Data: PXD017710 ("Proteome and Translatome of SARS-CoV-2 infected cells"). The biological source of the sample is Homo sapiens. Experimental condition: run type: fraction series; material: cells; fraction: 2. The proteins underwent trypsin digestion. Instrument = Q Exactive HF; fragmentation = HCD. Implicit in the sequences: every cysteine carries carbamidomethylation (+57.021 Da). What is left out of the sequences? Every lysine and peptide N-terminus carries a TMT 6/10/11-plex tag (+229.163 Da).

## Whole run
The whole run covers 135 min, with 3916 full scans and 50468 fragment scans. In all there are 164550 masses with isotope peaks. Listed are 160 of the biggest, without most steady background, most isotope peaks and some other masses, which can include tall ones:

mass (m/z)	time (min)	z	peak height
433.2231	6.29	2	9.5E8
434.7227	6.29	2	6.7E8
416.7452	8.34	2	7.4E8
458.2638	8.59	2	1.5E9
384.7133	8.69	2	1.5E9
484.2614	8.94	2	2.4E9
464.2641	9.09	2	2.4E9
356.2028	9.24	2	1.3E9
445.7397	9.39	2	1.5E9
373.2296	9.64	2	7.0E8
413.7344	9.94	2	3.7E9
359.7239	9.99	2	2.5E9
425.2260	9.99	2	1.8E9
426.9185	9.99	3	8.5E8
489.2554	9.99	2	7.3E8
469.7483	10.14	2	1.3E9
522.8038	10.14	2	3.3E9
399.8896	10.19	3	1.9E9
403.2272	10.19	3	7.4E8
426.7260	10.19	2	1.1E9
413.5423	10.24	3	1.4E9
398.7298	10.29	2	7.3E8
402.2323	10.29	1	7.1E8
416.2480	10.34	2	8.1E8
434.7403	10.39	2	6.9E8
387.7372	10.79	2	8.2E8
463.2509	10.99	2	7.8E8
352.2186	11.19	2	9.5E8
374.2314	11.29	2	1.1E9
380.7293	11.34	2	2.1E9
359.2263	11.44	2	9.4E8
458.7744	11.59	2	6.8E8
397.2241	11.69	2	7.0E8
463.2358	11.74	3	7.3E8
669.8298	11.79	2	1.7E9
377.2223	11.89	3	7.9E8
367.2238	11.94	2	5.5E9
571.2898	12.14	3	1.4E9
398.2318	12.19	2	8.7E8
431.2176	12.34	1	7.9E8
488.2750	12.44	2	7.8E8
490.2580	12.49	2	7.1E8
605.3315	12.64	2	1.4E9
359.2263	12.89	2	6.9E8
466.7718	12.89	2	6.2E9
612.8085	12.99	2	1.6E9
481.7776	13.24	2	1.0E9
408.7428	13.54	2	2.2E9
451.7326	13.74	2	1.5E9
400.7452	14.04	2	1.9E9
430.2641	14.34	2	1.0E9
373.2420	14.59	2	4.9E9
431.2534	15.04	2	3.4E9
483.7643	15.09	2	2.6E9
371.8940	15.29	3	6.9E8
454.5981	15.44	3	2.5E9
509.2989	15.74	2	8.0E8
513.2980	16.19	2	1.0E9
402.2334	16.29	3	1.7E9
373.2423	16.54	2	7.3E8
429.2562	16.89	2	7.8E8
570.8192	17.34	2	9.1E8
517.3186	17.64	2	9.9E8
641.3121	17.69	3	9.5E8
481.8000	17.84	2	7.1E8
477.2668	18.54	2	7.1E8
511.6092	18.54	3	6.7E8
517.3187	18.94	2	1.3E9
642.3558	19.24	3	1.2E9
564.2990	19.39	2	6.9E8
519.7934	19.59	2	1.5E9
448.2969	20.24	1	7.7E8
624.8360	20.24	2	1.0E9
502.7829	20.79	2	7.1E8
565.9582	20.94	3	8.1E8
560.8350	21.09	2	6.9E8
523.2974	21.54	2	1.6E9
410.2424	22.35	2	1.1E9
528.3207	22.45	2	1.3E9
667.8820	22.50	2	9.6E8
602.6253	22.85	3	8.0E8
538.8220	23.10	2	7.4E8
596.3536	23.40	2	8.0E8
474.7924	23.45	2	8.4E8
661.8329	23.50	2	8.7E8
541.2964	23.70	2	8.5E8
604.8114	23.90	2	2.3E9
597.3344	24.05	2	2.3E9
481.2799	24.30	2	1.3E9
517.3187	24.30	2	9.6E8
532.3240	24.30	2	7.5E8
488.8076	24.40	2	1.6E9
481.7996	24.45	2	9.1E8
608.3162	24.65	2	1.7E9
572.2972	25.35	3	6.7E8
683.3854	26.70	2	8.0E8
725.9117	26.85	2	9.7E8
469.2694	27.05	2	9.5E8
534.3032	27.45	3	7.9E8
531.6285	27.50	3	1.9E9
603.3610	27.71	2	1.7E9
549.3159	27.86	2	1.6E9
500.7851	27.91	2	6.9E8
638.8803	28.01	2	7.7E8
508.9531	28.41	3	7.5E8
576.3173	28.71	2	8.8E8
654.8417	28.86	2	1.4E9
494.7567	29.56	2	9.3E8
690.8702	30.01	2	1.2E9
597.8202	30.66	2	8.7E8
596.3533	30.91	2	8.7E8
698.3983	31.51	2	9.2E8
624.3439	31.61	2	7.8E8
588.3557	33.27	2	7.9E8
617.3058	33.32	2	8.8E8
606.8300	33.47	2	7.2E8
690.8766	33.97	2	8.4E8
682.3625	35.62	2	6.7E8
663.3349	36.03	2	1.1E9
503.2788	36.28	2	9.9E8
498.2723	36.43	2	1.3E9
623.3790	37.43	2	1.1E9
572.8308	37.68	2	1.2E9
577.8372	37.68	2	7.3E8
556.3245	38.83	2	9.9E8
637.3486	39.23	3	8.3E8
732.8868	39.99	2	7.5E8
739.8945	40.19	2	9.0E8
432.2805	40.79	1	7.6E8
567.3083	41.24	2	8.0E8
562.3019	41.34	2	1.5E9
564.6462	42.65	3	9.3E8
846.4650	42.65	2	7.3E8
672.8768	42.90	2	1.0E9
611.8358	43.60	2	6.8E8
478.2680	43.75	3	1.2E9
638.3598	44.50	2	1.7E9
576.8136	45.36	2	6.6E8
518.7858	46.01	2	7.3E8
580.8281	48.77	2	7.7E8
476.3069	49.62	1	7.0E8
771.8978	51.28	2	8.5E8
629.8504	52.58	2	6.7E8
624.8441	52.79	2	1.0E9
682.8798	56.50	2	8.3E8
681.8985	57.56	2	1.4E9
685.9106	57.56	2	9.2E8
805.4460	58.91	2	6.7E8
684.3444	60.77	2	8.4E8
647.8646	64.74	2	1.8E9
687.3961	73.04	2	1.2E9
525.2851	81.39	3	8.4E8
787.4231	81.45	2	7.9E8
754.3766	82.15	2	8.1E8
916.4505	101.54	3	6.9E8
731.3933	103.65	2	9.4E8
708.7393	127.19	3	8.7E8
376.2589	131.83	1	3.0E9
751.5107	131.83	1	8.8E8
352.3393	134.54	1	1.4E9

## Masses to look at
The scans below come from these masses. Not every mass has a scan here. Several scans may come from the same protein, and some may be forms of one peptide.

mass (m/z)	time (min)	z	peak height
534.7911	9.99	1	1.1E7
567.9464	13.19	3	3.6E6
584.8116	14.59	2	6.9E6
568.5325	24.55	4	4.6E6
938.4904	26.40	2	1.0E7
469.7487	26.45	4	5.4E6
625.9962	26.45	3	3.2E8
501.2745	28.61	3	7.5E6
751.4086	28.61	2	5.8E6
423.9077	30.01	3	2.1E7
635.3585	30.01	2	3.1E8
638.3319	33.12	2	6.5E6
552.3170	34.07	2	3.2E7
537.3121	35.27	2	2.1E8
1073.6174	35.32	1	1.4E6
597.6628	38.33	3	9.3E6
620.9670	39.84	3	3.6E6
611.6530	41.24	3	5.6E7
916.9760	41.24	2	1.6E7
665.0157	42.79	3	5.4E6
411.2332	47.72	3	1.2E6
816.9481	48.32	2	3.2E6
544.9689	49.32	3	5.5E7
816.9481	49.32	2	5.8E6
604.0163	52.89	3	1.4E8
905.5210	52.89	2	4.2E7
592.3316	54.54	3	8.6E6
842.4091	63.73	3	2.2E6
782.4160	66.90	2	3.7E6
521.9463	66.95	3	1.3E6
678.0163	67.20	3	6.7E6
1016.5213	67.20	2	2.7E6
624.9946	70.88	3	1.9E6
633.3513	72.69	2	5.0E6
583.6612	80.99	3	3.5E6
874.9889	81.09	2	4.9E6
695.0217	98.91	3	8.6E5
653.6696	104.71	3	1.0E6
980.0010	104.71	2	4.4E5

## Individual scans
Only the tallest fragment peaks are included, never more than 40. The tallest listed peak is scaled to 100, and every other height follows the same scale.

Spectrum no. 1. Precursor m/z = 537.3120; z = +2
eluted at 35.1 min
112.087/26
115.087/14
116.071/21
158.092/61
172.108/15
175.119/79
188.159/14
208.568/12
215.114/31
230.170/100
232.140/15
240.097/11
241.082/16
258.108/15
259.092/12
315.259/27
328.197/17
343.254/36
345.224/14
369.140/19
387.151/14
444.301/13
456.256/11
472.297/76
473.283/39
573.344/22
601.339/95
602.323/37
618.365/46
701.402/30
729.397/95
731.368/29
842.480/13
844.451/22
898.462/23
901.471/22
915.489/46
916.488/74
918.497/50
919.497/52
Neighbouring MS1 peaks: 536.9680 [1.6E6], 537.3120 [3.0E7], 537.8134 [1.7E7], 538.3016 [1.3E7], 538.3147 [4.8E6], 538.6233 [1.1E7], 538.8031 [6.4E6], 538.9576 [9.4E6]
Explained peaks: 230.170 -> intact tag, 601.339 -> b3, 729.397 -> b4, 175.119 -> y1, 472.297 -> b2, 158.092 -> y1-NH3, 473.283 -> y4, 602.323 -> y5, 343.254 -> b1, 215.114 -> y2-NH3, 701.402 -> a4, 731.368 -> y6, 315.259 -> a1, 112.087 -> imm(R-NH3), 573.344 -> a3, 369.140 -> EEQ-H2O internal, 328.197 -> y3-NH3, 241.082 -> EE-H2O internal, 232.140 -> y2, 258.108 -> EQ internal, 387.151 -> EEQ internal, 345.224 -> y3, 444.301 -> a2, 842.480 -> b5, 259.092 -> EE internal, 456.256 -> y4-NH3, 240.097 -> EQ-H2O internal
Candidates, best first:
#1 LEEQLGR | firm, 99%
Source protein: Coronin-1B (CORO1B, Q9BR76)

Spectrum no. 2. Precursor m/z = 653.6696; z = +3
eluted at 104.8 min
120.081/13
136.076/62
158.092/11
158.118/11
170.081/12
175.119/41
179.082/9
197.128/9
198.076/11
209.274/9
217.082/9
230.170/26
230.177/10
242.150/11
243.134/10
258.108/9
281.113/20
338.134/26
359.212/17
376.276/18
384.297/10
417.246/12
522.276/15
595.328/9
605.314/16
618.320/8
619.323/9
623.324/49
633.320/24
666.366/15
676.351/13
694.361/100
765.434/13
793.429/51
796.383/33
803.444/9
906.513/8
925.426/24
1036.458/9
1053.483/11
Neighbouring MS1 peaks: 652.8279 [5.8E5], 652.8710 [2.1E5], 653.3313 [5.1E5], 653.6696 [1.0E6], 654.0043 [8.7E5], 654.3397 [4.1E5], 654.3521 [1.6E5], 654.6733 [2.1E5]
Explained peaks: 694.361 -> b4, 136.076 -> imm(Y), 793.429 -> b5, 623.324 -> b3, 175.119 -> y1, 796.383 -> y6, 230.170 -> intact tag, 633.320 -> y5, 925.426 -> y7, 359.212 -> b1, 605.314 -> b3-H2O, 666.366 -> a4, 522.276 -> b2, 676.351 -> b4-H2O, 765.434 -> a5, 417.246 -> y3, 242.150 -> LQ internal, 1053.483 -> y8, 158.092 -> y1-NH3, 243.134 -> EL internal, 1036.458 -> y8-NH3, 595.328 -> a3, 258.108 -> QE internal, 217.082 -> SE internal, 906.513 -> b6
Candidates, best first:
#1 EYTAVLQEYSELER | firm, 99%
Source protein: Cerebellar degeneration-related protein 2-like (CDR2L, Q86X02)

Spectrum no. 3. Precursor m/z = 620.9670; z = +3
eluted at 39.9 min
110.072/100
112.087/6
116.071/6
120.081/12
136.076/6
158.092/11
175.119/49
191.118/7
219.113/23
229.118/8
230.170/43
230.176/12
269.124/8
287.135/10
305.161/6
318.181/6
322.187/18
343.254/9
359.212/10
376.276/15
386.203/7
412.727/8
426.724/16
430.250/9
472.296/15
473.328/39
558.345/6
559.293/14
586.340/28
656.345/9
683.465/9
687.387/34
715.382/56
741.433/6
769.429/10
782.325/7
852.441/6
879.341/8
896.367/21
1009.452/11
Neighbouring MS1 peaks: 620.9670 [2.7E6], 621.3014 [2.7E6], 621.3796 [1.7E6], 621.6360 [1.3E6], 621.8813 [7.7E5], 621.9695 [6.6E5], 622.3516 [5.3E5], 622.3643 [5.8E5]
Explained peaks: 110.072 -> imm(H), 715.382 -> b4, 175.119 -> y1, 230.170 -> intact tag, 687.387 -> a4, 586.340 -> b3, 896.367 -> y7, 322.187 -> y2, 426.724 -> b5++, 472.296 -> b2, 120.081 -> imm(F), 158.092 -> y1-NH3, 1009.452 -> y8, 343.254 -> b1, 879.341 -> y7-NH3, 782.325 -> y6, 305.161 -> y2-NH3, 852.441 -> b5, 112.087 -> imm(R-NH3), 558.345 -> a3
Candidates, best first:
#1 LENEHLNNCGEFR | firm, 99%
Source protein: Solute carrier family 53 member 1 (XPR1, Q9UBH6)

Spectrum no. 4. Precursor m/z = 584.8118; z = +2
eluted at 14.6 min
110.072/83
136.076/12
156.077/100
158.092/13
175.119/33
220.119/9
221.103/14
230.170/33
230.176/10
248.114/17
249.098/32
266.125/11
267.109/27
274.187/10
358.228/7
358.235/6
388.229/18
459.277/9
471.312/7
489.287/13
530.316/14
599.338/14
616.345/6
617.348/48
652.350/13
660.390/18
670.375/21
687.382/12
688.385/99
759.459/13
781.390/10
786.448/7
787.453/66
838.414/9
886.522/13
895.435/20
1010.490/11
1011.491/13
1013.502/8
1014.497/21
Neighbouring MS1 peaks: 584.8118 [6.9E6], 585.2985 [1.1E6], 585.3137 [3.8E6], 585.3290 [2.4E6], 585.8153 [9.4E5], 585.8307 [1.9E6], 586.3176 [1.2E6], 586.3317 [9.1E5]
Explained peaks: 175.119 -> y1, 230.170 -> intact tag, 895.435 -> b7, 388.229 -> y4, 489.287 -> b3, 652.350 -> b4, 158.092 -> y1-NH3, 136.076 -> imm(Y), 781.390 -> b5, 274.187 -> y2, 838.414 -> b6
Candidates, best first:
#1 GTTYEGGVR | firm, 99%
Source protein: Arylsulfatase A (ARSA, P15289)

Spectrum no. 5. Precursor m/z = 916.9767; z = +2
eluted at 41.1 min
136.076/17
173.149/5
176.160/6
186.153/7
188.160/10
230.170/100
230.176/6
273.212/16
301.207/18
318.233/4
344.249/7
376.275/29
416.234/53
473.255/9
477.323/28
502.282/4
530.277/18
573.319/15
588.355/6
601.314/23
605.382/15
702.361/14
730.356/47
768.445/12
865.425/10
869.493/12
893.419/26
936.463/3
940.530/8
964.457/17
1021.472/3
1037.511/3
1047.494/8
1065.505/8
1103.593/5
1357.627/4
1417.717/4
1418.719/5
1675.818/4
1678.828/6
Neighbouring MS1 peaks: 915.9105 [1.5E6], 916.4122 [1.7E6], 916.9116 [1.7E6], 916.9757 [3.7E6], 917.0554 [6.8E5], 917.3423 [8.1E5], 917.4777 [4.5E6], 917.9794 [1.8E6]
Explained peaks: 230.170 -> intact tag, 416.234 -> b2, 730.356 -> b6, 376.275 -> y1, 477.323 -> y2, 893.419 -> b7, 601.314 -> b5, 530.277 -> b4, 301.207 -> b1, 964.457 -> b8, 136.076 -> imm(Y), 273.212 -> a1, 605.382 -> y3, 573.319 -> a5, 702.361 -> a6, 768.445 -> y4, 869.493 -> y5, 865.425 -> a7, 473.255 -> b3, 1047.494 -> b9-H2O, 940.530 -> y6, 1065.505 -> b9, 588.355 -> y3-NH3, 1103.593 -> y7, 1418.719 -> y11 M+1, 502.282 -> a4, 1417.717 -> y11, 936.463 -> a8, 1037.511 -> a9
Candidates, best first:
#1 ADGGAEYATYQTK | firm, 99%
Source protein: Isoform B of Membrane cofactor protein (CD46, P15529-2) (or a close relative)

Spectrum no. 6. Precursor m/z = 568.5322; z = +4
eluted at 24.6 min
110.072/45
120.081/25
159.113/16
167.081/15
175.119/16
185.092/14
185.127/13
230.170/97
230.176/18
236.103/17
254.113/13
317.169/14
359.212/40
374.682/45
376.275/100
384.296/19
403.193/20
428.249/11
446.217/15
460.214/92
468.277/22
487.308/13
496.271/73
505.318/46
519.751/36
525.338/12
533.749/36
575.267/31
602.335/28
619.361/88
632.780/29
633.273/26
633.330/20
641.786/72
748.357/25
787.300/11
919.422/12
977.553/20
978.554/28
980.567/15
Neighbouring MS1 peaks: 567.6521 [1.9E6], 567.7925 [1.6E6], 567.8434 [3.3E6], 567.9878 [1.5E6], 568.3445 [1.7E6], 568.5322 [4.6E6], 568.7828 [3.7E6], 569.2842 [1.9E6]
Explained peaks: 376.275 -> y1, 230.170 -> intact tag, 460.214 -> b6++, 619.361 -> y3, 496.271 -> b2, 641.786 -> b9++, 505.318 -> y2, 110.072 -> imm(H), 374.682 -> b4++, 359.212 -> b1, 533.749 -> b7++, 575.267 -> b8-H2O++, 632.780 -> b9-H2O++, 602.335 -> y3-NH3, 633.273 -> b9-NH3++, 120.081 -> imm(F), 748.357 -> b4, 468.277 -> a2, 633.330 -> b3, 403.193 -> b5++, 167.081 -> PS-H2O internal, 317.169 -> b3++, 185.092 -> PS internal, 487.308 -> y2-H2O, 919.422 -> b6
Candidates, best first:
#1 EHHN[Deamidated]GNFTDPSSVNEK | firm, 99%
Source protein: Vacuole membrane protein 1 (VMP1, Q96GC9)

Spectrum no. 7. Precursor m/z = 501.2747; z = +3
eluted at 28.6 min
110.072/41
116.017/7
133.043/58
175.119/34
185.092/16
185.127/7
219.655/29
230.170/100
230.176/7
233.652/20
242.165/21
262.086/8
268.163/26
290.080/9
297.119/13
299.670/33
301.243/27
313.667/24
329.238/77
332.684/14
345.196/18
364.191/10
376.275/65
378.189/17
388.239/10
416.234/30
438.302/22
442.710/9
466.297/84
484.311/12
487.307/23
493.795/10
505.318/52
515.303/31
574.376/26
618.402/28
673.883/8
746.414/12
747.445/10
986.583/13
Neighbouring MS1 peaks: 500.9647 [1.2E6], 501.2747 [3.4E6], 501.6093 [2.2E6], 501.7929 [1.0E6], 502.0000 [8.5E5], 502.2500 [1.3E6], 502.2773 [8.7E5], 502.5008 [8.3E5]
Explained peaks: 230.170 -> intact tag, 466.297 -> b2, 329.238 -> b1, 376.275 -> y1, 133.043 -> imm(C(cam)), 505.318 -> y2, 110.072 -> imm(H), 618.402 -> y3, 301.243 -> a1, 313.667 -> b3++, 487.307 -> y2-H2O, 438.302 -> a2, 233.652 -> b2++, 378.189 -> b4++, 747.445 -> y4, 290.080 -> CE internal, 442.710 -> b5++, 262.086 -> CE-CO internal
Candidates, best first:
#1 VHCEELEK | firm, 99%
Source protein: Protein Hook homolog 1 (HOOK1, Q9UJC3)

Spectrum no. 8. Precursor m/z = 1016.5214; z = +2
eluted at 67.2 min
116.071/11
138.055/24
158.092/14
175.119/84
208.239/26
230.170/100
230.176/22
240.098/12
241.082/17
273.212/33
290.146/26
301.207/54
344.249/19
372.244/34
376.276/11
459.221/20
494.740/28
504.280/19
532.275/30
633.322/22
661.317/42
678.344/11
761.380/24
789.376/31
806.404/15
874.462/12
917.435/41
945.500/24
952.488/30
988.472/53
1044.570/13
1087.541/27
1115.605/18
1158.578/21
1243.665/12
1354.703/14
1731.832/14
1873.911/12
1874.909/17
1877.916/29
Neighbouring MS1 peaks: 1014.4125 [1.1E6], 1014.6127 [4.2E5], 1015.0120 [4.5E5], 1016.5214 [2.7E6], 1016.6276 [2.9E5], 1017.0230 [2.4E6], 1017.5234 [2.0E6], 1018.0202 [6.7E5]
Explained peaks: 230.170 -> intact tag, 175.119 -> y1, 301.207 -> b1, 988.472 -> b7, 661.317 -> b4, 917.435 -> b6, 372.244 -> b2, 273.212 -> a1, 789.376 -> b5, 532.275 -> b3, 1087.541 -> b8, 290.146 -> y2, 761.380 -> y6, 945.500 -> y8, 633.322 -> a4, 1158.578 -> b9, 344.249 -> a2, 504.280 -> a3, 1115.605 -> y10, 1731.832 -> y15, 158.092 -> y1-NH3, 1354.703 -> b11-H2O, 1044.570 -> y9, 1243.665 -> y11, 874.462 -> y7
Candidates, best first:
#1 AACEQQAVALTLQEDR | firm, 99%
Source protein: Protein PAXX (PAXX, Q9BUH6)

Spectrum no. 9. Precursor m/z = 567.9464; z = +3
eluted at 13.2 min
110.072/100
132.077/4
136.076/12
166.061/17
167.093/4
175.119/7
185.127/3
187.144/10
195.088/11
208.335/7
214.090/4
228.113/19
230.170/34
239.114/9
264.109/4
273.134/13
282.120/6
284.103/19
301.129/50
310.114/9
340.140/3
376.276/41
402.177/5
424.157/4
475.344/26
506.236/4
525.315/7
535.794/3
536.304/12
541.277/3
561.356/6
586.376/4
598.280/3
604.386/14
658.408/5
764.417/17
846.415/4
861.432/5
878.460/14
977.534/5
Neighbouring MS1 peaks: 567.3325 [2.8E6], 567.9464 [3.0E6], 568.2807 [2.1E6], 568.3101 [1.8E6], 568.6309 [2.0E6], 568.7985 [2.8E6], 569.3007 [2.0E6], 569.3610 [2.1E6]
Explained peaks: nothing assigned
Candidates, best first: unassigned

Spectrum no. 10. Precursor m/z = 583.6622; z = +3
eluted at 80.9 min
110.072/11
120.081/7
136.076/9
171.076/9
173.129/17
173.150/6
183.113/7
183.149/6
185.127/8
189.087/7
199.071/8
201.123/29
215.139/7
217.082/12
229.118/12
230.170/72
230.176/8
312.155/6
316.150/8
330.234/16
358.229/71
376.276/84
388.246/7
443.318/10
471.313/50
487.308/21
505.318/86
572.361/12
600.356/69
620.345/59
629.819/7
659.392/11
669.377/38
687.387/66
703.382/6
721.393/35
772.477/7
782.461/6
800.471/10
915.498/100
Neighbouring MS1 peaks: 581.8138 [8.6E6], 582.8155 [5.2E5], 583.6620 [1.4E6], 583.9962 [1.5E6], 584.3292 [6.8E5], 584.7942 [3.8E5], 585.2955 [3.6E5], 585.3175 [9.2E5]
Explained peaks: 915.498 -> b6, 505.318 -> y2, 376.276 -> y1, 230.170 -> intact tag, 358.229 -> b1, 600.356 -> b3, 687.387 -> b4, 620.345 -> y3, 471.313 -> b2, 669.377 -> b4-H2O, 721.393 -> y4, 201.123 -> SL internal, 487.308 -> y2-H2O, 173.129 -> SL-CO internal, 330.234 -> a1, 217.082 -> ES internal, 572.361 -> a3, 229.118 -> LD internal, 659.392 -> a4, 443.318 -> a2, 800.471 -> b5, 199.071 -> ES-H2O internal, 316.150 -> SLD internal, 183.113 -> SL-H2O internal, 189.087 -> ES-CO internal, 772.477 -> a5, 215.139 -> LT internal, 782.461 -> b5-H2O, 703.382 -> y4-H2O
Candidates, best first:
#1 QLESLDLTDEK | firm, 99%
Source protein: Protein FAM118B (FAM118B, Q9BPY3)

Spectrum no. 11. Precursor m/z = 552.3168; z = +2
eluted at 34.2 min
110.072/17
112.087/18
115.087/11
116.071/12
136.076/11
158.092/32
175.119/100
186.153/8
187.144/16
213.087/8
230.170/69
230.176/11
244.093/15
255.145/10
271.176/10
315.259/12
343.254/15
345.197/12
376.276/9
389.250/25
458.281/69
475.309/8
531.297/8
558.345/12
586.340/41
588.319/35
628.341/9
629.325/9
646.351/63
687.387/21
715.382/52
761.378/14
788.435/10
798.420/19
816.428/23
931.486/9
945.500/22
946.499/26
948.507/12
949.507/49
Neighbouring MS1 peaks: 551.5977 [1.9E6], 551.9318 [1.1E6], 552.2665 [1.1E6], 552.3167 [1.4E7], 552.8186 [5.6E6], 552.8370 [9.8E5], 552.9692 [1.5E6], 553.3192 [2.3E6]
Explained peaks: 175.119 -> y1, 230.170 -> intact tag, 458.281 -> b2, 646.351 -> y5, 715.382 -> b4, 586.340 -> b3, 158.092 -> y1-NH3, 389.250 -> y3, 816.428 -> b5, 687.387 -> a4, 798.420 -> b5-H2O, 112.087 -> imm(R-NH3), 244.093 -> DQ internal, 343.254 -> b1, 761.378 -> y6, 315.259 -> a1, 558.345 -> a3, 271.176 -> y2-NH3, 788.435 -> a5, 628.341 -> y5-H2O, 629.325 -> y5-NH3
Candidates, best first:
#1 LDQETLR | firm, 99%
Source protein: Ras-related protein Rab-32 (RAB32, Q13637)

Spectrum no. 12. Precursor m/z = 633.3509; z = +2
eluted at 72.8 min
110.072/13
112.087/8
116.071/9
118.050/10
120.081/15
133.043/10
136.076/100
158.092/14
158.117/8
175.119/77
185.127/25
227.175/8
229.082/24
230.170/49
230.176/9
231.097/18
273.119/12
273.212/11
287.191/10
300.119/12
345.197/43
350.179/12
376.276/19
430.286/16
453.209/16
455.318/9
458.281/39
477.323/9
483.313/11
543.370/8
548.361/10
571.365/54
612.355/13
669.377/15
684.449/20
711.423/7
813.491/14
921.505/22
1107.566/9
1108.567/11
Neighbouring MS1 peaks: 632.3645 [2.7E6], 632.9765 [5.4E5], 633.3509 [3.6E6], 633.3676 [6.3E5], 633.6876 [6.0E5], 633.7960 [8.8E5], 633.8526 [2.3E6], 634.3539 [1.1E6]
Explained peaks: 136.076 -> imm(Y), 175.119 -> y1, 571.365 -> b3, 230.170 -> intact tag, 345.197 -> b1, 458.281 -> b2, 921.505 -> y7, 684.449 -> b4, 430.286 -> a2, 453.209 -> y3, 158.092 -> y1-NH3, 813.491 -> b5, 273.119 -> y2-NH3, 543.370 -> a3, 227.175 -> IL internal, 112.087 -> imm(R-NH3)
Candidates, best first:
#1 DILIQ[Deamidated]YDR | firm, 99%
Source protein: Small ribosomal subunit protein uS9 (RPS16, P62249)

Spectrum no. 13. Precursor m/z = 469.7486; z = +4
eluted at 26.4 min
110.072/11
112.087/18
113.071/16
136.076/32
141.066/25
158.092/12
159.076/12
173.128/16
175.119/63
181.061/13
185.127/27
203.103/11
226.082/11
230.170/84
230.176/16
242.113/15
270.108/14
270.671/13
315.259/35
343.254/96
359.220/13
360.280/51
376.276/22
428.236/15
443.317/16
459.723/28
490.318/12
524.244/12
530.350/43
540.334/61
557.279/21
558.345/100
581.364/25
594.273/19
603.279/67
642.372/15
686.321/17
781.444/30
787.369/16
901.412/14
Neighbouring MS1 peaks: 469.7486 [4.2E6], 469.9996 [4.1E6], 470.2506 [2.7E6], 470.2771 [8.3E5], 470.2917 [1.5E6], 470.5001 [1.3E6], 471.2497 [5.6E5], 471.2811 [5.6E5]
Explained peaks: 558.345 -> b3, 343.254 -> b1, 230.170 -> intact tag, 603.279 -> y10++, 175.119 -> y1, 540.334 -> b3-H2O, 530.350 -> a3, 315.259 -> a1, 459.723 -> y7++, 141.066 -> GT-H2O internal, 557.279 -> y4-NH3, 594.273 -> y10-H2O++, 112.087 -> imm(R-NH3), 686.321 -> y5-NH3, 443.317 -> a2, 787.369 -> y6-NH3, 428.236 -> y3-NH3, 901.412 -> y7-NH3, 159.076 -> GT internal, 524.244 -> y8++, 158.092 -> y1-NH3
Candidates, best first:
#1 LQSIGTENTEENRR | good, 90%
Source protein: Fructose-bisphosphate aldolase A (ALDOA, P04075)

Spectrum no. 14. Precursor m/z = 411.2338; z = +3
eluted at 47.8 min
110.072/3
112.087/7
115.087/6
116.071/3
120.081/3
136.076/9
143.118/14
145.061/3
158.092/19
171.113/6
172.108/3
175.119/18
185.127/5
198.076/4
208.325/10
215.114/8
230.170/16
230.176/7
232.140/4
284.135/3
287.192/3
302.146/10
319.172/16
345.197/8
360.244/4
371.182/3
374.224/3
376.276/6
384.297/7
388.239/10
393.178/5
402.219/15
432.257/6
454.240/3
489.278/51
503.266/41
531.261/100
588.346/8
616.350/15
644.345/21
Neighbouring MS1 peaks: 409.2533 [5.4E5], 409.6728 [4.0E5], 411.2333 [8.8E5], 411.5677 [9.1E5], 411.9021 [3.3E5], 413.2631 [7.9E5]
Explained peaks: 531.261 -> b3, 489.278 -> y5, 503.266 -> a3, 644.345 -> b4, 158.092 -> y1-NH3, 175.119 -> y1, 230.170 -> intact tag, 319.172 -> y3, 616.350 -> a4, 402.219 -> b2, 143.118 -> GL-CO internal, 302.146 -> y3-NH3, 588.346 -> y6, 215.114 -> y2-NH3, 345.197 -> b1, 112.087 -> imm(R-NH3), 171.113 -> GL internal, 432.257 -> y4, 232.140 -> y2, 145.061 -> SG internal, 374.224 -> a2
Candidates, best first:
#1 DGEIVGLSGR | firm, 99%
Source protein: Tripeptidyl-peptidase 2 (TPP2, P29144)

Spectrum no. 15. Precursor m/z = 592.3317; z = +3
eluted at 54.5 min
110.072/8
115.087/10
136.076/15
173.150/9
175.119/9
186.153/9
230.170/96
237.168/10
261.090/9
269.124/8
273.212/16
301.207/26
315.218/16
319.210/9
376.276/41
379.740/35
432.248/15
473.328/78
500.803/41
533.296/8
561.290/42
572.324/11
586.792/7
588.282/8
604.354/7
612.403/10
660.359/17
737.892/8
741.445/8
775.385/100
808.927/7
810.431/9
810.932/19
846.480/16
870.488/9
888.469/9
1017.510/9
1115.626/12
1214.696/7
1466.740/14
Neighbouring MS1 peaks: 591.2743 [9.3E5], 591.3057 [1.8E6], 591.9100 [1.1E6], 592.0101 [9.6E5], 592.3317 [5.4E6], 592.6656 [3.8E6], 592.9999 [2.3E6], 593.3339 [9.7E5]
Explained peaks: 775.385 -> b5, 230.170 -> intact tag, 473.328 -> y2, 561.290 -> b3, 500.803 -> y6++, 376.276 -> y1, 379.740 -> y4++, 301.207 -> b1, 660.359 -> b4, 273.212 -> a1, 315.218 -> y3++, 432.248 -> b2, 1115.626 -> y7, 237.168 -> y2++, 612.403 -> y3-NH3, 1017.510 -> b7, 261.090 -> ME internal, 870.488 -> y5-NH3, 888.469 -> b6, 737.892 -> y10++, 533.296 -> a3, 741.445 -> y4-NH3, 1214.696 -> y8
Candidates, best first:
#1 AMEVDIEERPK | firm, 99%
Source protein: Nucleolar protein 16 (NOP16, Q9Y3C1)

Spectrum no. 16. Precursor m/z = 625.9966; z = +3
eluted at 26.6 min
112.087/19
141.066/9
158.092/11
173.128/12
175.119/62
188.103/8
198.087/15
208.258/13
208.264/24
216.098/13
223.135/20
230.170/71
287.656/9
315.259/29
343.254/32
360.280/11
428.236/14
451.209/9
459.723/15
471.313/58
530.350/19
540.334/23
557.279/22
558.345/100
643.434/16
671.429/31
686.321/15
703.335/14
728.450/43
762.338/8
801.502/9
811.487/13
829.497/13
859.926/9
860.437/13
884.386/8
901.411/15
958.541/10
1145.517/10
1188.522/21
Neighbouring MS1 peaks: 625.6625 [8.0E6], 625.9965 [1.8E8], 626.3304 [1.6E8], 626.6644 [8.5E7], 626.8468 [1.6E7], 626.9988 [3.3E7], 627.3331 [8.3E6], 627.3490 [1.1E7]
The same neutral mass as scan 13, at another charge and at about the same time. Recurring here: scan 13's b1, b3, y1 and y7++.
Explained peaks: 558.345 -> b3, 230.170 -> intact tag, 175.119 -> y1, 471.313 -> b2, 728.450 -> b5, 343.254 -> b1, 671.429 -> b4, 315.259 -> a1, 540.334 -> b3-H2O, 557.279 -> y4-NH3, 1188.522 -> y10-NH3, 223.135 -> y3++, 530.350 -> a3, 112.087 -> imm(R-NH3), 643.434 -> a4, 901.411 -> y7-NH3, 198.087 -> QS-H2O internal, 686.321 -> y5-NH3, 459.723 -> y7++, 428.236 -> y3-NH3, 216.098 -> QS internal, 829.497 -> b6, 811.487 -> b6-H2O, 158.092 -> y1-NH3, 958.541 -> b7, 451.209 -> y7-NH3++, 801.502 -> a6, 287.656 -> y4++, 188.103 -> QS-CO internal
Candidates, best first:
#1 LQSIGTENTEENRR | firm, 99%
Source protein: Fructose-bisphosphate aldolase A (ALDOA, P04075)

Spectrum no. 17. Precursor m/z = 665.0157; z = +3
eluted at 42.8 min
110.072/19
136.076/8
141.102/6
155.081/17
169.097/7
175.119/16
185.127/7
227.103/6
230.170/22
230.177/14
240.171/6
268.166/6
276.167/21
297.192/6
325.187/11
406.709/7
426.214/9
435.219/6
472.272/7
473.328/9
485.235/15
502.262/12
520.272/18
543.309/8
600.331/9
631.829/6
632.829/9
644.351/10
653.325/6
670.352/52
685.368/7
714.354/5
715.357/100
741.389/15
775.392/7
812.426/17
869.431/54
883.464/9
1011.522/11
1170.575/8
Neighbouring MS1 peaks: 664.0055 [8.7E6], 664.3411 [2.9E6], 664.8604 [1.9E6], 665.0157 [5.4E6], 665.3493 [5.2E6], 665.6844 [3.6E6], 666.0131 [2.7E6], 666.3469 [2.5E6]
Explained peaks: 715.357 -> b7, 869.431 -> b9, 670.352 -> y6, 230.170 -> intact tag, 276.167 -> y2, 155.081 -> PG internal, 175.119 -> y1, 741.389 -> y7, 485.235 -> y4-NH3, 502.262 -> y4, 1011.522 -> y11, 325.187 -> PGLG internal, 600.331 -> b6, 883.464 -> y9, 543.309 -> b5, 169.097 -> AP internal, 472.272 -> b4, 227.103 -> PE internal, 141.102 -> AP-CO internal, 653.325 -> y6-NH3, 268.166 -> PGL internal
Candidates, best first:
#1 AGGGAGDPGLGAAAAPAPETR | firm, 99%
Source protein: Ras-related protein Rab-32 (RAB32, Q13637)

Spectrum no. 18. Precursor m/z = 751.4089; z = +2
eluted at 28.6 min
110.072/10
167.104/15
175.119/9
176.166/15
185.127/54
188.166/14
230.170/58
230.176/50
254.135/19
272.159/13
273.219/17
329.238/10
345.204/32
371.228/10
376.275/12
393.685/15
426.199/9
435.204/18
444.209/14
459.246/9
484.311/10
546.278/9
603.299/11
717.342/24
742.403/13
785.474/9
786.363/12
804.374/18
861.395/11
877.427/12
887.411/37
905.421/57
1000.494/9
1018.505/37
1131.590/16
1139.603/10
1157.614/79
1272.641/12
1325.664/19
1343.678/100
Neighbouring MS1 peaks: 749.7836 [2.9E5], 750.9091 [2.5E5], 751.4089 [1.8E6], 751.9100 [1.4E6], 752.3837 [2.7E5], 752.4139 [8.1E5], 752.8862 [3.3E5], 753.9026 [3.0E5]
Explained peaks: 230.170 -> intact tag, 1018.505 -> y6-H2O, 742.403 -> p-H2O++, 376.275 -> y1, 329.238 -> b1, 110.072 -> imm(H)
Candidates, best first:
#1 VHCEELEK | good, 90%
Source protein: Protein Hook homolog 1 (HOOK1, Q9UJC3)

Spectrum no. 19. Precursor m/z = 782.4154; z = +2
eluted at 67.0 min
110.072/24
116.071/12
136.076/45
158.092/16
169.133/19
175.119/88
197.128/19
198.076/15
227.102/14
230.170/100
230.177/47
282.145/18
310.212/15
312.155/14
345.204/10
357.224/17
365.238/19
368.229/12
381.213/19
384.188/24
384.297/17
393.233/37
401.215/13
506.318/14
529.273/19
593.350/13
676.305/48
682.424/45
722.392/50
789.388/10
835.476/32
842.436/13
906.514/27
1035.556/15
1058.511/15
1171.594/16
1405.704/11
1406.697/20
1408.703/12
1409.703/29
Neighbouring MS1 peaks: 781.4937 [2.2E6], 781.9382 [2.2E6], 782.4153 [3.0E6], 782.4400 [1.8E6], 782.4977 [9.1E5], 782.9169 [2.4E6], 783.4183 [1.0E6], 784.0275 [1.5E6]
Explained peaks: 230.170 -> intact tag, 175.119 -> y1, 722.392 -> b4, 136.076 -> imm(Y), 393.233 -> b1, 835.476 -> b5, 906.514 -> b6, 384.188 -> y3-NH3, 365.238 -> a1, 529.273 -> y4, 158.092 -> y1-NH3, 1171.594 -> y10, 1035.556 -> b7, 1058.511 -> y9, 506.318 -> b2, 227.102 -> PE internal, 842.436 -> y7, 593.350 -> b3, 401.215 -> y3
Candidates, best first:
#1 YLSELAEQPER | firm, 99%
Source protein: Histone acetyltransferase KAT8 (KAT8, Q9H7Z6)

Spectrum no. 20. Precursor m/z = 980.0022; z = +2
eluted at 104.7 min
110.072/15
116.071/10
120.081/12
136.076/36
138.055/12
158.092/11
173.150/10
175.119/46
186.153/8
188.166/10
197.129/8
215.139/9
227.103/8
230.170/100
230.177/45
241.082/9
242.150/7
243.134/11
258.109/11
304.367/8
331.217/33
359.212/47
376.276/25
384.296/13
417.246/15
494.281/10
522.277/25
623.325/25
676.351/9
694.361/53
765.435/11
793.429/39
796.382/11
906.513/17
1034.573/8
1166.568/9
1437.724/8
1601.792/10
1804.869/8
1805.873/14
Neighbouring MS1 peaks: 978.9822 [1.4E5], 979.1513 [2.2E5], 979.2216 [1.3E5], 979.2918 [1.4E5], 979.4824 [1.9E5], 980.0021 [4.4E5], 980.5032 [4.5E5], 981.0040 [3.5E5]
Same neutral mass as scan 2, in a different charge state and at about the same time. Shared peaks include scan 2's b2, b3, b4, b5, b6, y1, y3 and y6.
Explained peaks: 230.170 -> intact tag, 694.361 -> b4, 359.212 -> b1, 175.119 -> y1, 793.429 -> b5, 136.076 -> imm(Y), 331.217 -> a1, 623.325 -> b3, 522.277 -> b2, 906.513 -> b6, 417.246 -> y3, 258.109 -> QE internal, 796.382 -> y6, 765.435 -> a5, 158.092 -> y1-NH3, 243.134 -> EL internal, 494.281 -> a2, 215.139 -> EL-CO internal, 676.351 -> b4-H2O, 1166.568 -> y9, 1034.573 -> b7, 1437.724 -> y12, 242.150 -> LQ internal
Candidates, best first:
#1 EYTAVLQEYSELER | firm, 99%
Source protein: Cerebellar degeneration-related protein 2-like (CDR2L, Q86X02)

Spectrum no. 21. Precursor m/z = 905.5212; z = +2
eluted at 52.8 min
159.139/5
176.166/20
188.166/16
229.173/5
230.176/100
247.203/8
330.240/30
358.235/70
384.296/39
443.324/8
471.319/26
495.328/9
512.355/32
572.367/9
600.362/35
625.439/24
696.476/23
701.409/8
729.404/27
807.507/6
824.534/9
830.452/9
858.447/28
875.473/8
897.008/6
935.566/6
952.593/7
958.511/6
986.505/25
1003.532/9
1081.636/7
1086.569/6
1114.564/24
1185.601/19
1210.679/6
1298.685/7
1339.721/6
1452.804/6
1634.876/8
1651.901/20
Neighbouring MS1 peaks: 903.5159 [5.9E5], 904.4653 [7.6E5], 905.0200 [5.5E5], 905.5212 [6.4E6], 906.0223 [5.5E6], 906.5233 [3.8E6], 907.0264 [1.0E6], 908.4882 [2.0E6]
Explained peaks: 358.235 -> b1, 600.362 -> b3, 330.240 -> a1, 471.319 -> b2, 572.367 -> a3, 443.324 -> a2, 701.409 -> b4, 1452.804 -> y8, 897.008 -> p-NH3++, 1210.679 -> y6, 1339.721 -> y7
Candidates, best first:
#1 QLETSCKEK | good, 95%
Source protein: Structural maintenance of chromosomes protein 5 (SMC5, Q8IY18)

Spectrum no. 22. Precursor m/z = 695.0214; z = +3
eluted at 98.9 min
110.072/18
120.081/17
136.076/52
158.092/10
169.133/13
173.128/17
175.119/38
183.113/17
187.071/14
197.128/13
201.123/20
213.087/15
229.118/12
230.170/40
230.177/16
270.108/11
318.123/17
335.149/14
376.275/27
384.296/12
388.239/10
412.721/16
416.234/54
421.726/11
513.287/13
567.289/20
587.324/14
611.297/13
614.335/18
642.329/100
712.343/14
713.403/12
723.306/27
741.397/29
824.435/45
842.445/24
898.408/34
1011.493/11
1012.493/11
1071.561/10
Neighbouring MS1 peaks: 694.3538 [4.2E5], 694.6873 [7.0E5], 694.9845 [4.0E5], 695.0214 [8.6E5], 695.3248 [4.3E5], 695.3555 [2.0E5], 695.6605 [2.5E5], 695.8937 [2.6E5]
Explained peaks: 642.329 -> b4, 416.234 -> b2, 136.076 -> imm(Y), 824.435 -> b6-H2O, 230.170 -> intact tag, 175.119 -> y1, 898.408 -> y7, 741.397 -> b5, 842.445 -> b6, 201.123 -> VT internal, 614.335 -> a4, 318.123 -> y2-NH3, 183.113 -> VT-H2O internal, 173.128 -> VT-CO internal, 335.149 -> y2, 712.343 -> y5, 187.071 -> GE internal, 611.297 -> y4, 513.287 -> b3, 229.118 -> EV internal, 713.403 -> a5, 1012.493 -> y8 M+1, 1011.493 -> y8, 388.239 -> a2, 158.092 -> y1-NH3
Candidates, best first:
#1 GEPEVTVEIGETYLCR selected as M+2 | firm, 99%
Source protein: Histone acetyltransferase KAT8 (KAT8, Q9H7Z6)

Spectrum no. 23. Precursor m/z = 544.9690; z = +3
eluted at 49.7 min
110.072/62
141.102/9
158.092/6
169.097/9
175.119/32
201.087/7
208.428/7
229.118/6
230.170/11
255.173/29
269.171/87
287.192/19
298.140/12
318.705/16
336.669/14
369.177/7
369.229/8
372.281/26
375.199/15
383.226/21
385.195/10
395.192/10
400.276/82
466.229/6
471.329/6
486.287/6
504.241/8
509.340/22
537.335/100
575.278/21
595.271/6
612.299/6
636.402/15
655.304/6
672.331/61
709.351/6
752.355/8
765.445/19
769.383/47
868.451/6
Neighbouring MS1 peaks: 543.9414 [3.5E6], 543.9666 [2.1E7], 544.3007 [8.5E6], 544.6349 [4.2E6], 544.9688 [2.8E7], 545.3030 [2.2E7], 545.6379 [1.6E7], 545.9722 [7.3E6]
Explained peaks: 537.335 -> b3, 269.171 -> b3++, 400.276 -> b2, 110.072 -> imm(H), 672.331 -> y6, 769.383 -> y7, 175.119 -> y1, 372.281 -> a2, 509.340 -> a3, 383.226 -> b5++, 575.278 -> y5, 287.192 -> b1, 765.445 -> b5, 318.705 -> b4++, 636.402 -> b4, 375.199 -> y3, 336.669 -> y6++, 298.140 -> PAE internal, 230.170 -> intact tag, 395.192 -> PPAE internal, 385.195 -> y7++, 141.102 -> PA-CO internal, 169.097 -> PA internal, 752.355 -> y7-NH3, 504.241 -> y4, 369.177 -> PAEA internal, 201.087 -> AE internal, 229.118 -> VE internal, 595.271 -> PPAEAE internal, 655.304 -> y6-NH3, 158.092 -> y1-NH3, 868.451 -> y8, 466.229 -> PPAEA internal
Candidates, best first:
#1 GIHVEVPPAEAER | firm, 99%
Source protein: Electron transfer flavoprotein subunit beta (ETFB, P38117)

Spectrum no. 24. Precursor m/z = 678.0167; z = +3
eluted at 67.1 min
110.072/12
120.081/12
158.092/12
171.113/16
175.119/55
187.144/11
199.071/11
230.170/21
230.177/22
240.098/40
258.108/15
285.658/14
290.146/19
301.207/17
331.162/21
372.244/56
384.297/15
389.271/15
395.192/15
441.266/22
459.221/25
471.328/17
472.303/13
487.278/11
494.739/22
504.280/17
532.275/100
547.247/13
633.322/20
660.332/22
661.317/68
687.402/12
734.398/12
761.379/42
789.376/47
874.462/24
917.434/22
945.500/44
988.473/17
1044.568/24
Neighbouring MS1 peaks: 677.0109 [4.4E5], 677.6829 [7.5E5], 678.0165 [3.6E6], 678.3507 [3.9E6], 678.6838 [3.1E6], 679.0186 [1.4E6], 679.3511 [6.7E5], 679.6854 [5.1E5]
The same neutral mass as scan 8, in a different charge state and at about the same time. The peaks in common include scan 8's b6, b7, y1, y2, y6, y7, y8 and y9.
Explained peaks: 532.275 -> b3, 661.317 -> b4, 372.244 -> b2, 175.119 -> y1, 789.376 -> b5, 945.500 -> y8, 761.379 -> y6, 240.098 -> EQ-H2O internal, 874.462 -> y7, 1044.568 -> y9, 917.434 -> b6, 660.332 -> y5, 230.170 -> intact tag, 633.322 -> a4, 290.146 -> y2, 988.473 -> b7, 301.207 -> b1, 504.280 -> a3, 171.113 -> AV internal, 258.108 -> EQ internal, 547.247 -> y4, 158.092 -> y1-NH3
Candidates, best first:
#1 AACEQQAVALTLQEDR | firm, 99%
Source protein: Protein PAXX (PAXX, Q9BUH6)

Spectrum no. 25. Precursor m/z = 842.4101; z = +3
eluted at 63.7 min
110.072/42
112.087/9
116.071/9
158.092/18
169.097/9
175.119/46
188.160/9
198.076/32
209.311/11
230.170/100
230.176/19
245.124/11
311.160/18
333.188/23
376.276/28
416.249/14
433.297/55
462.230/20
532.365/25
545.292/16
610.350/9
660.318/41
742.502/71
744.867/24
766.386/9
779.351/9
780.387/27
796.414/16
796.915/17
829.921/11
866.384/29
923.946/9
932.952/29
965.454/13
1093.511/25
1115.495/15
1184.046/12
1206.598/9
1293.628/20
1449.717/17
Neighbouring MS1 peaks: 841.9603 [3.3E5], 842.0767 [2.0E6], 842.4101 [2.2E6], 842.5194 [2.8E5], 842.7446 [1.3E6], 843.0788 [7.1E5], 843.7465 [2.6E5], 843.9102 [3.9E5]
Explained peaks: 230.170 -> intact tag, 175.119 -> y1, 660.318 -> b3, 932.952 -> y19++, 866.384 -> y8, 780.387 -> b13++, 1093.511 -> y11, 744.867 -> b12++, 333.188 -> y3, 1293.628 -> y13, 462.230 -> y4, 158.092 -> y1-NH3, 1449.717 -> y15, 545.292 -> b2, 1115.495 -> b8-NH3, 416.249 -> b1, 965.454 -> y9, 245.124 -> y2-NH3, 829.921 -> b14++, 1206.598 -> y12, 779.351 -> y7, 923.946 -> y19-H2O++, 112.087 -> imm(R-NH3)
Candidates, best first:
#1 WEDGSRDGVSLGAVSSTEEASR selected as M+1 | firm, 99%
Source protein: Small integral membrane protein 1 (SMIM1, B2RUZ4)

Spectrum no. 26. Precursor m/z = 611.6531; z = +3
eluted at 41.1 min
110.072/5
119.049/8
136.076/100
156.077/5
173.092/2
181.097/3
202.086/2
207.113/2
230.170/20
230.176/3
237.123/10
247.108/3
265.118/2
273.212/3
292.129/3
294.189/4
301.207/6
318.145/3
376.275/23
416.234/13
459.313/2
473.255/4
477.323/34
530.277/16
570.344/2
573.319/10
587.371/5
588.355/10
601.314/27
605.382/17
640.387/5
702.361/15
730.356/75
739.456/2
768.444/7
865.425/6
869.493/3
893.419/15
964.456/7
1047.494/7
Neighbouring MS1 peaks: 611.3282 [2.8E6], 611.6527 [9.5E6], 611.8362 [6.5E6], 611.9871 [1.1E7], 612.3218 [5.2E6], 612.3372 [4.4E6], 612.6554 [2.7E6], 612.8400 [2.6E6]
The same neutral mass as scan 5, in a different charge state and at about the same time. Shared peaks include scan 5's b6, b7, b8, y1, y2, y3, y4 and y5.
Explained peaks: 136.076 -> imm(Y), 730.356 -> b6, 477.323 -> y2, 601.314 -> b5, 376.275 -> y1, 230.170 -> intact tag, 605.382 -> y3, 530.277 -> b4, 702.361 -> a6, 893.419 -> b7, 416.234 -> b2, 573.319 -> a5, 588.355 -> y3-NH3, 237.123 -> TY-CO internal, 768.444 -> y4, 964.456 -> b8, 1047.494 -> b9-H2O, 865.425 -> a7, 301.207 -> b1, 587.371 -> y3-H2O, 294.189 -> y3-H2O++, 473.255 -> b3, 273.212 -> a1, 869.493 -> y5, 247.108 -> TY-H2O internal, 292.129 -> YQ internal, 459.313 -> y2-H2O, 265.118 -> TY internal, 173.092 -> AT internal
Candidates, best first:
#1 ADGGAEYATYQTK | firm, 99%
Source protein: Isoform B of Membrane cofactor protein (CD46, P15529-2) (or a close relative)

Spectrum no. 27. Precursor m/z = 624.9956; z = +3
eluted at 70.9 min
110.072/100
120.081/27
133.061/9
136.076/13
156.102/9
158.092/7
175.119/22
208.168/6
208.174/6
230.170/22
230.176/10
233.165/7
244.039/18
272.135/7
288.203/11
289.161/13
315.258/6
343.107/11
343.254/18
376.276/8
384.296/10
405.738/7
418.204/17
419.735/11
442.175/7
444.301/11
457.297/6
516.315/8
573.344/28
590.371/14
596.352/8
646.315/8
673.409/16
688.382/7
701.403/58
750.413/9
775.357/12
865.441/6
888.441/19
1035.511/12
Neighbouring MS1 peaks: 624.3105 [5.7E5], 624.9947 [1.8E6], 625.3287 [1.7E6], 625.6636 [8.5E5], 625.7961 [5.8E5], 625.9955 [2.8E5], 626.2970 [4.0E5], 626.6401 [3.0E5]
Explained peaks: 110.072 -> imm(H), 701.403 -> b4, 573.344 -> b3, 120.081 -> imm(F), 175.119 -> y1, 230.170 -> intact tag, 888.441 -> y7, 343.254 -> b1, 418.204 -> y3, 673.409 -> a4, 289.161 -> y2, 1035.511 -> y8, 775.357 -> y6, 419.735 -> b5++, 444.301 -> b2, 646.315 -> y5, 158.092 -> y1-NH3, 272.135 -> y2-NH3, 315.258 -> a1
Candidates, best first:
#1 LTEQHFIELDENR | firm, 99%
Source protein: Structural maintenance of chromosomes protein 5 (SMC5, Q8IY18)

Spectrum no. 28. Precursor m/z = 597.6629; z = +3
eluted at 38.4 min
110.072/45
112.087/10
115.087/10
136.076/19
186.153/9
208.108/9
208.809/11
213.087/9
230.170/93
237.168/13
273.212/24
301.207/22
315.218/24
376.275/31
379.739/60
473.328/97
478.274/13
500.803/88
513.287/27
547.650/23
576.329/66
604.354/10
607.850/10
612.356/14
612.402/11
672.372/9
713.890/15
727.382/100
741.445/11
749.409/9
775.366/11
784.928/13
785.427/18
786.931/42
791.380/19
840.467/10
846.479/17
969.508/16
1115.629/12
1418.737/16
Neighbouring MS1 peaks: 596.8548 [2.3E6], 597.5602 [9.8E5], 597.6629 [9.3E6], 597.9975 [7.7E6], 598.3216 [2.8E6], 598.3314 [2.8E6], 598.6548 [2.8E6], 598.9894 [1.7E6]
Against scan 15, the neutral mass is about 15.99 Da heavier. Shared peaks include that scan's b1, y1, y2, y2++, y3++, y4++, y6++ and y7. Shifted by that mass: scan 15's b5 to 791.380.
Explained peaks: 727.382 -> b5-CH4SO, 473.328 -> y2, 230.170 -> intact tag, 500.803 -> y6++, 576.329 -> p-CH4SO+++, 379.739 -> y4++, 376.275 -> y1, 513.287 -> b3-CH4SO, 273.212 -> a1, 315.218 -> y3++, 301.207 -> b1, 791.380 -> b5, 969.508 -> b7-CH4SO, 612.356 -> b4-CH4SO, 237.168 -> y2++, 1115.629 -> y7, 741.445 -> y4-NH3, 612.402 -> y3-NH3, 112.087 -> imm(R-NH3), 607.850 -> y8++, 840.467 -> b6-CH4SO, 672.372 -> y9++
Candidates, best first:
#1 AM[Oxidation]EVDIEERPK | firm, 99%
Source protein: Nucleolar protein 16 (NOP16, Q9Y3C1)

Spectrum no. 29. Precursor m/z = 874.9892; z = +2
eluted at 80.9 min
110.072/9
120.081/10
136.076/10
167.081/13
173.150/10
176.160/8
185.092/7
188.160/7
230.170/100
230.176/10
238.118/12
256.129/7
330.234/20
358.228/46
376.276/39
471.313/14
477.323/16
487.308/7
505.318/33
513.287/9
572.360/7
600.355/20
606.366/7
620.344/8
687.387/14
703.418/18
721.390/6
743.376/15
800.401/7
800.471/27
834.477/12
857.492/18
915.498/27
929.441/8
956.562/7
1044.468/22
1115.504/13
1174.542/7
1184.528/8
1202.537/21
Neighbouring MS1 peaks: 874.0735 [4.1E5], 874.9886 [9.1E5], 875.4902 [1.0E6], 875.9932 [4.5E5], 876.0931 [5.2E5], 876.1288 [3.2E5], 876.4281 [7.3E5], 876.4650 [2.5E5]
The same neutral mass as scan 10, at another charge and at about the same time. Shared peaks include scan 10's b3, b4, b5, b6, y1, y2, y3 and y4.
Explained peaks: 230.170 -> intact tag, 358.228 -> b1, 376.276 -> y1, 505.318 -> y2, 800.471 -> b5, 915.498 -> b6, 600.355 -> b3, 330.234 -> a1, 687.387 -> b4, 471.313 -> b2, 834.477 -> y5, 620.344 -> y3, 572.360 -> a3, 487.308 -> y2-H2O, 721.390 -> y4
Candidates, best first:
#1 QLESLDLTDEK | firm, 99%
Source protein: Protein FAM118B (FAM118B, Q9BPY3)

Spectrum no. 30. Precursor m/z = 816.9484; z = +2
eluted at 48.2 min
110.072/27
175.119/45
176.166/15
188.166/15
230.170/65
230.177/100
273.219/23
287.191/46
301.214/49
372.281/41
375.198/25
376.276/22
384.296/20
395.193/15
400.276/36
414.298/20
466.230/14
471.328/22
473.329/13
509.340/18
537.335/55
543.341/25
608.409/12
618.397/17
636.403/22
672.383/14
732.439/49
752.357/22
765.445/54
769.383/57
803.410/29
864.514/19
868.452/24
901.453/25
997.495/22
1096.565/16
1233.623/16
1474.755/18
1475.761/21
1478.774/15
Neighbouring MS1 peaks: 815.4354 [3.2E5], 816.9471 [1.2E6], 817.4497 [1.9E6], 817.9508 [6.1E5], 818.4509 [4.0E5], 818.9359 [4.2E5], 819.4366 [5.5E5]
Same neutral mass as scan 23, in a different charge state, but 2 min earlier. The peaks in common include scan 23's b2, b3, b4, b5, y1, y3, y7 and y8.
Explained peaks: 230.170 -> intact tag, 769.383 -> y7, 537.335 -> b3, 765.445 -> b5, 287.191 -> b1, 175.119 -> y1, 372.281 -> a2, 400.276 -> b2, 110.072 -> imm(H), 375.198 -> y3, 868.452 -> y8, 636.403 -> b4, 997.495 -> y9, 752.357 -> y7-NH3, 864.514 -> b6, 509.340 -> a3, 618.397 -> b4-H2O, 1233.623 -> y11, 1096.565 -> y10, 395.193 -> PPAE internal, 466.230 -> PPAEA internal, 608.409 -> a4
Candidates, best first:
#1 GIHVEVPPAEAER | firm, 99%
Source protein: Electron transfer flavoprotein subunit beta (ETFB, P38117)

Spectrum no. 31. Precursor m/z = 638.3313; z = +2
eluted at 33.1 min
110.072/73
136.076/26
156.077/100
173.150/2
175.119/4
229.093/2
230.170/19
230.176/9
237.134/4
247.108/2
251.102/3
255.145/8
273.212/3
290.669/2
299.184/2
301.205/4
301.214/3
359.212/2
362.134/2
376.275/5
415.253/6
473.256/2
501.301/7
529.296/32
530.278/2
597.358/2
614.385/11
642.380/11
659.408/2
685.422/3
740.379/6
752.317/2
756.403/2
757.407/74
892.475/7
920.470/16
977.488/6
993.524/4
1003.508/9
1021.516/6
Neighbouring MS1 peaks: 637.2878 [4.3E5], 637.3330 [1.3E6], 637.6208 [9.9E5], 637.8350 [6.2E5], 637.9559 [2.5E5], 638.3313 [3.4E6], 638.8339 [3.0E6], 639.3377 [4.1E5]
Explained peaks: 156.077 -> y1, 757.407 -> b5, 110.072 -> imm(H), 529.296 -> b3, 136.076 -> imm(Y), 230.170 -> intact tag, 920.470 -> b6, 614.385 -> a4, 642.380 -> b4, 1003.508 -> b7-H2O, 255.145 -> y2, 501.301 -> a3, 892.475 -> a6, 1021.516 -> b7, 415.253 -> b2, 740.379 -> b5-NH3, 993.524 -> a7, 237.134 -> y2-H2O, 301.205 -> b1, 273.212 -> a1, 229.093 -> NN internal
Candidates, best first:
#1 ANNIDYTVH | firm, 99%
Source protein: Tripeptidyl-peptidase 2 (TPP2, P29144)

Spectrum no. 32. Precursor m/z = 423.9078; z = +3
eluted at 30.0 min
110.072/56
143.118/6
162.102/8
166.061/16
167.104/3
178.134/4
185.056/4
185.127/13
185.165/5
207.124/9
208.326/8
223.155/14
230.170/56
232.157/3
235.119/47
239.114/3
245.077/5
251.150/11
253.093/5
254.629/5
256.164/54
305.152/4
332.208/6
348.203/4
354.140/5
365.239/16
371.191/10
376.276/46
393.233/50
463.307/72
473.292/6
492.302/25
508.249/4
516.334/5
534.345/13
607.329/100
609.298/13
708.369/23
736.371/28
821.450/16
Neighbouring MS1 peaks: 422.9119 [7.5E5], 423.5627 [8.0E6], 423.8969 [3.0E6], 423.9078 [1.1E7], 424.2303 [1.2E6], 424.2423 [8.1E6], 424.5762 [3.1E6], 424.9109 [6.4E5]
Explained peaks: 607.329 -> b3, 463.307 -> y2, 230.170 -> intact tag, 393.233 -> b1, 376.276 -> y1, 736.371 -> b4, 492.302 -> b2, 365.239 -> a1, 534.345 -> y3, 516.334 -> y3-H2O, 245.077 -> DE internal, 232.157 -> y2++
Candidates, best first:
#1 YVDEASK | firm, 99%
Source protein: Small ribosomal subunit protein uS9 (RPS16, P62249)

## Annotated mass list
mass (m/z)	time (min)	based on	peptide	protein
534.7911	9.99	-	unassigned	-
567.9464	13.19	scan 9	unassigned	-
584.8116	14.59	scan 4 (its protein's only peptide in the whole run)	GTTYEGGVR	ARSA (rests on one peptide)
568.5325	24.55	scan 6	EHHN[Deamidated]GNFTDPSSVNEK	VMP1
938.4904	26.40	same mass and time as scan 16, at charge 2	LQSIGTENTEENRR	ALDOA
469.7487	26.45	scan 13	LQSIGTENTEENRR	ALDOA
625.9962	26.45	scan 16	LQSIGTENTEENRR	ALDOA
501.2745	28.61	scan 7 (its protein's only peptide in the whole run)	VHCEELEK	HOOK1 (rests on one peptide)
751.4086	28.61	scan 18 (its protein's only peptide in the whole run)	VHCEELEK	HOOK1 (rests on one peptide)
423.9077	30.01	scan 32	YVDEASK	RPS16
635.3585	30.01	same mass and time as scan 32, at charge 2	YVDEASK	RPS16
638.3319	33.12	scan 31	ANNIDYTVH	TPP2
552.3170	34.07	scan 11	LDQETLR	RAB32
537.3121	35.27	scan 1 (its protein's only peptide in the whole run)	LEEQLGR	CORO1B (rests on one peptide)
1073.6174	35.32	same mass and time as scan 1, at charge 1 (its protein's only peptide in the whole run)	LEEQLGR	CORO1B (rests on one peptide)
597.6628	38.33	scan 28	AM[Oxidation]EVDIEERPK	NOP16
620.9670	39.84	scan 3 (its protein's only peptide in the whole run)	LENEHLNNCGEFR	XPR1 (rests on one peptide)
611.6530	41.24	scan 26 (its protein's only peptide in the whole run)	ADGGAEYATYQTK	CD46 (or a close relative) (rests on one peptide)
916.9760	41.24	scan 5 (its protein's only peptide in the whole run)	ADGGAEYATYQTK	CD46 (or a close relative) (rests on one peptide)
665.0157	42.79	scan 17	AGGGAGDPGLGAAAAPAPETR	RAB32
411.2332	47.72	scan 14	DGEIVGLSGR	TPP2
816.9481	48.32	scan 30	GIHVEVPPAEAER	ETFB
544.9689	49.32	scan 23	GIHVEVPPAEAER	ETFB
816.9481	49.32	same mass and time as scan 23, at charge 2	GIHVEVPPAEAER	ETFB
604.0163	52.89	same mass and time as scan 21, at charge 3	QLETSCKEK	SMC5
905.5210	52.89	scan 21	QLETSCKEK	SMC5
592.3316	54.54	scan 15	AMEVDIEERPK	NOP16
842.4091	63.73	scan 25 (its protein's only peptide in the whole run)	WEDGSRDGVSLGAVSSTEEASR selected as M+1	SMIM1 (rests on one peptide)
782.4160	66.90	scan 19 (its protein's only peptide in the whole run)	YLSELAEQPER	KAT8 (rests on one peptide)
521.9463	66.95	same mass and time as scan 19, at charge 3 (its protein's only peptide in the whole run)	YLSELAEQPER	KAT8 (rests on one peptide)
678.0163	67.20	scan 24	AACEQQAVALTLQEDR	PAXX
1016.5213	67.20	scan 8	AACEQQAVALTLQEDR	PAXX
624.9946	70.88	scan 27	LTEQHFIELDENR	SMC5
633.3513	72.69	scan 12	DILIQ[Deamidated]YDR	RPS16
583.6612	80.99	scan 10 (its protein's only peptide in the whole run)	QLESLDLTDEK	FAM118B (rests on one peptide)
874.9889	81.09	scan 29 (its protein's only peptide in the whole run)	QLESLDLTDEK	FAM118B (rests on one peptide)
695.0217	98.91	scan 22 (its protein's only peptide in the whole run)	GEPEVTVEIGETYLCR selected as M+2	KAT8 (rests on one peptide)
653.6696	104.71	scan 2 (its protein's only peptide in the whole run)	EYTAVLQEYSELER	CDR2L (rests on one peptide)
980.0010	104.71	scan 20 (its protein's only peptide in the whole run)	EYTAVLQEYSELER	CDR2L (rests on one peptide)

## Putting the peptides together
- Scans 11 and 17: 2 peptides of Ras-related protein Rab-32 (RAB32, Q13637). These scans cover residues 2-22 and 211-217 of its 225 residues.
- Scans 12 and 32: 2 peptides of Small ribosomal subunit protein uS9 (RPS16, P62249). These scans cover residues 99-105 and 110-117 of its 146 residues.
- Scans 14 and 31: 2 peptides of Tripeptidyl-peptidase 2 (TPP2, P29144). These scans cover residues 86-95 and 468-476 of its 1249 residues.
- Scans 19 and 22: 2 peptides of Histone acetyltransferase KAT8 (KAT8, Q9H7Z6). These scans cover residues 49-64 and 126-136 of its 458 residues.
- Scans 21 and 27: 2 peptides of Structural maintenance of chromosomes protein 5 (SMC5, Q8IY18). These scans cover residues 224-232 and 797-809 of its 1101 residues.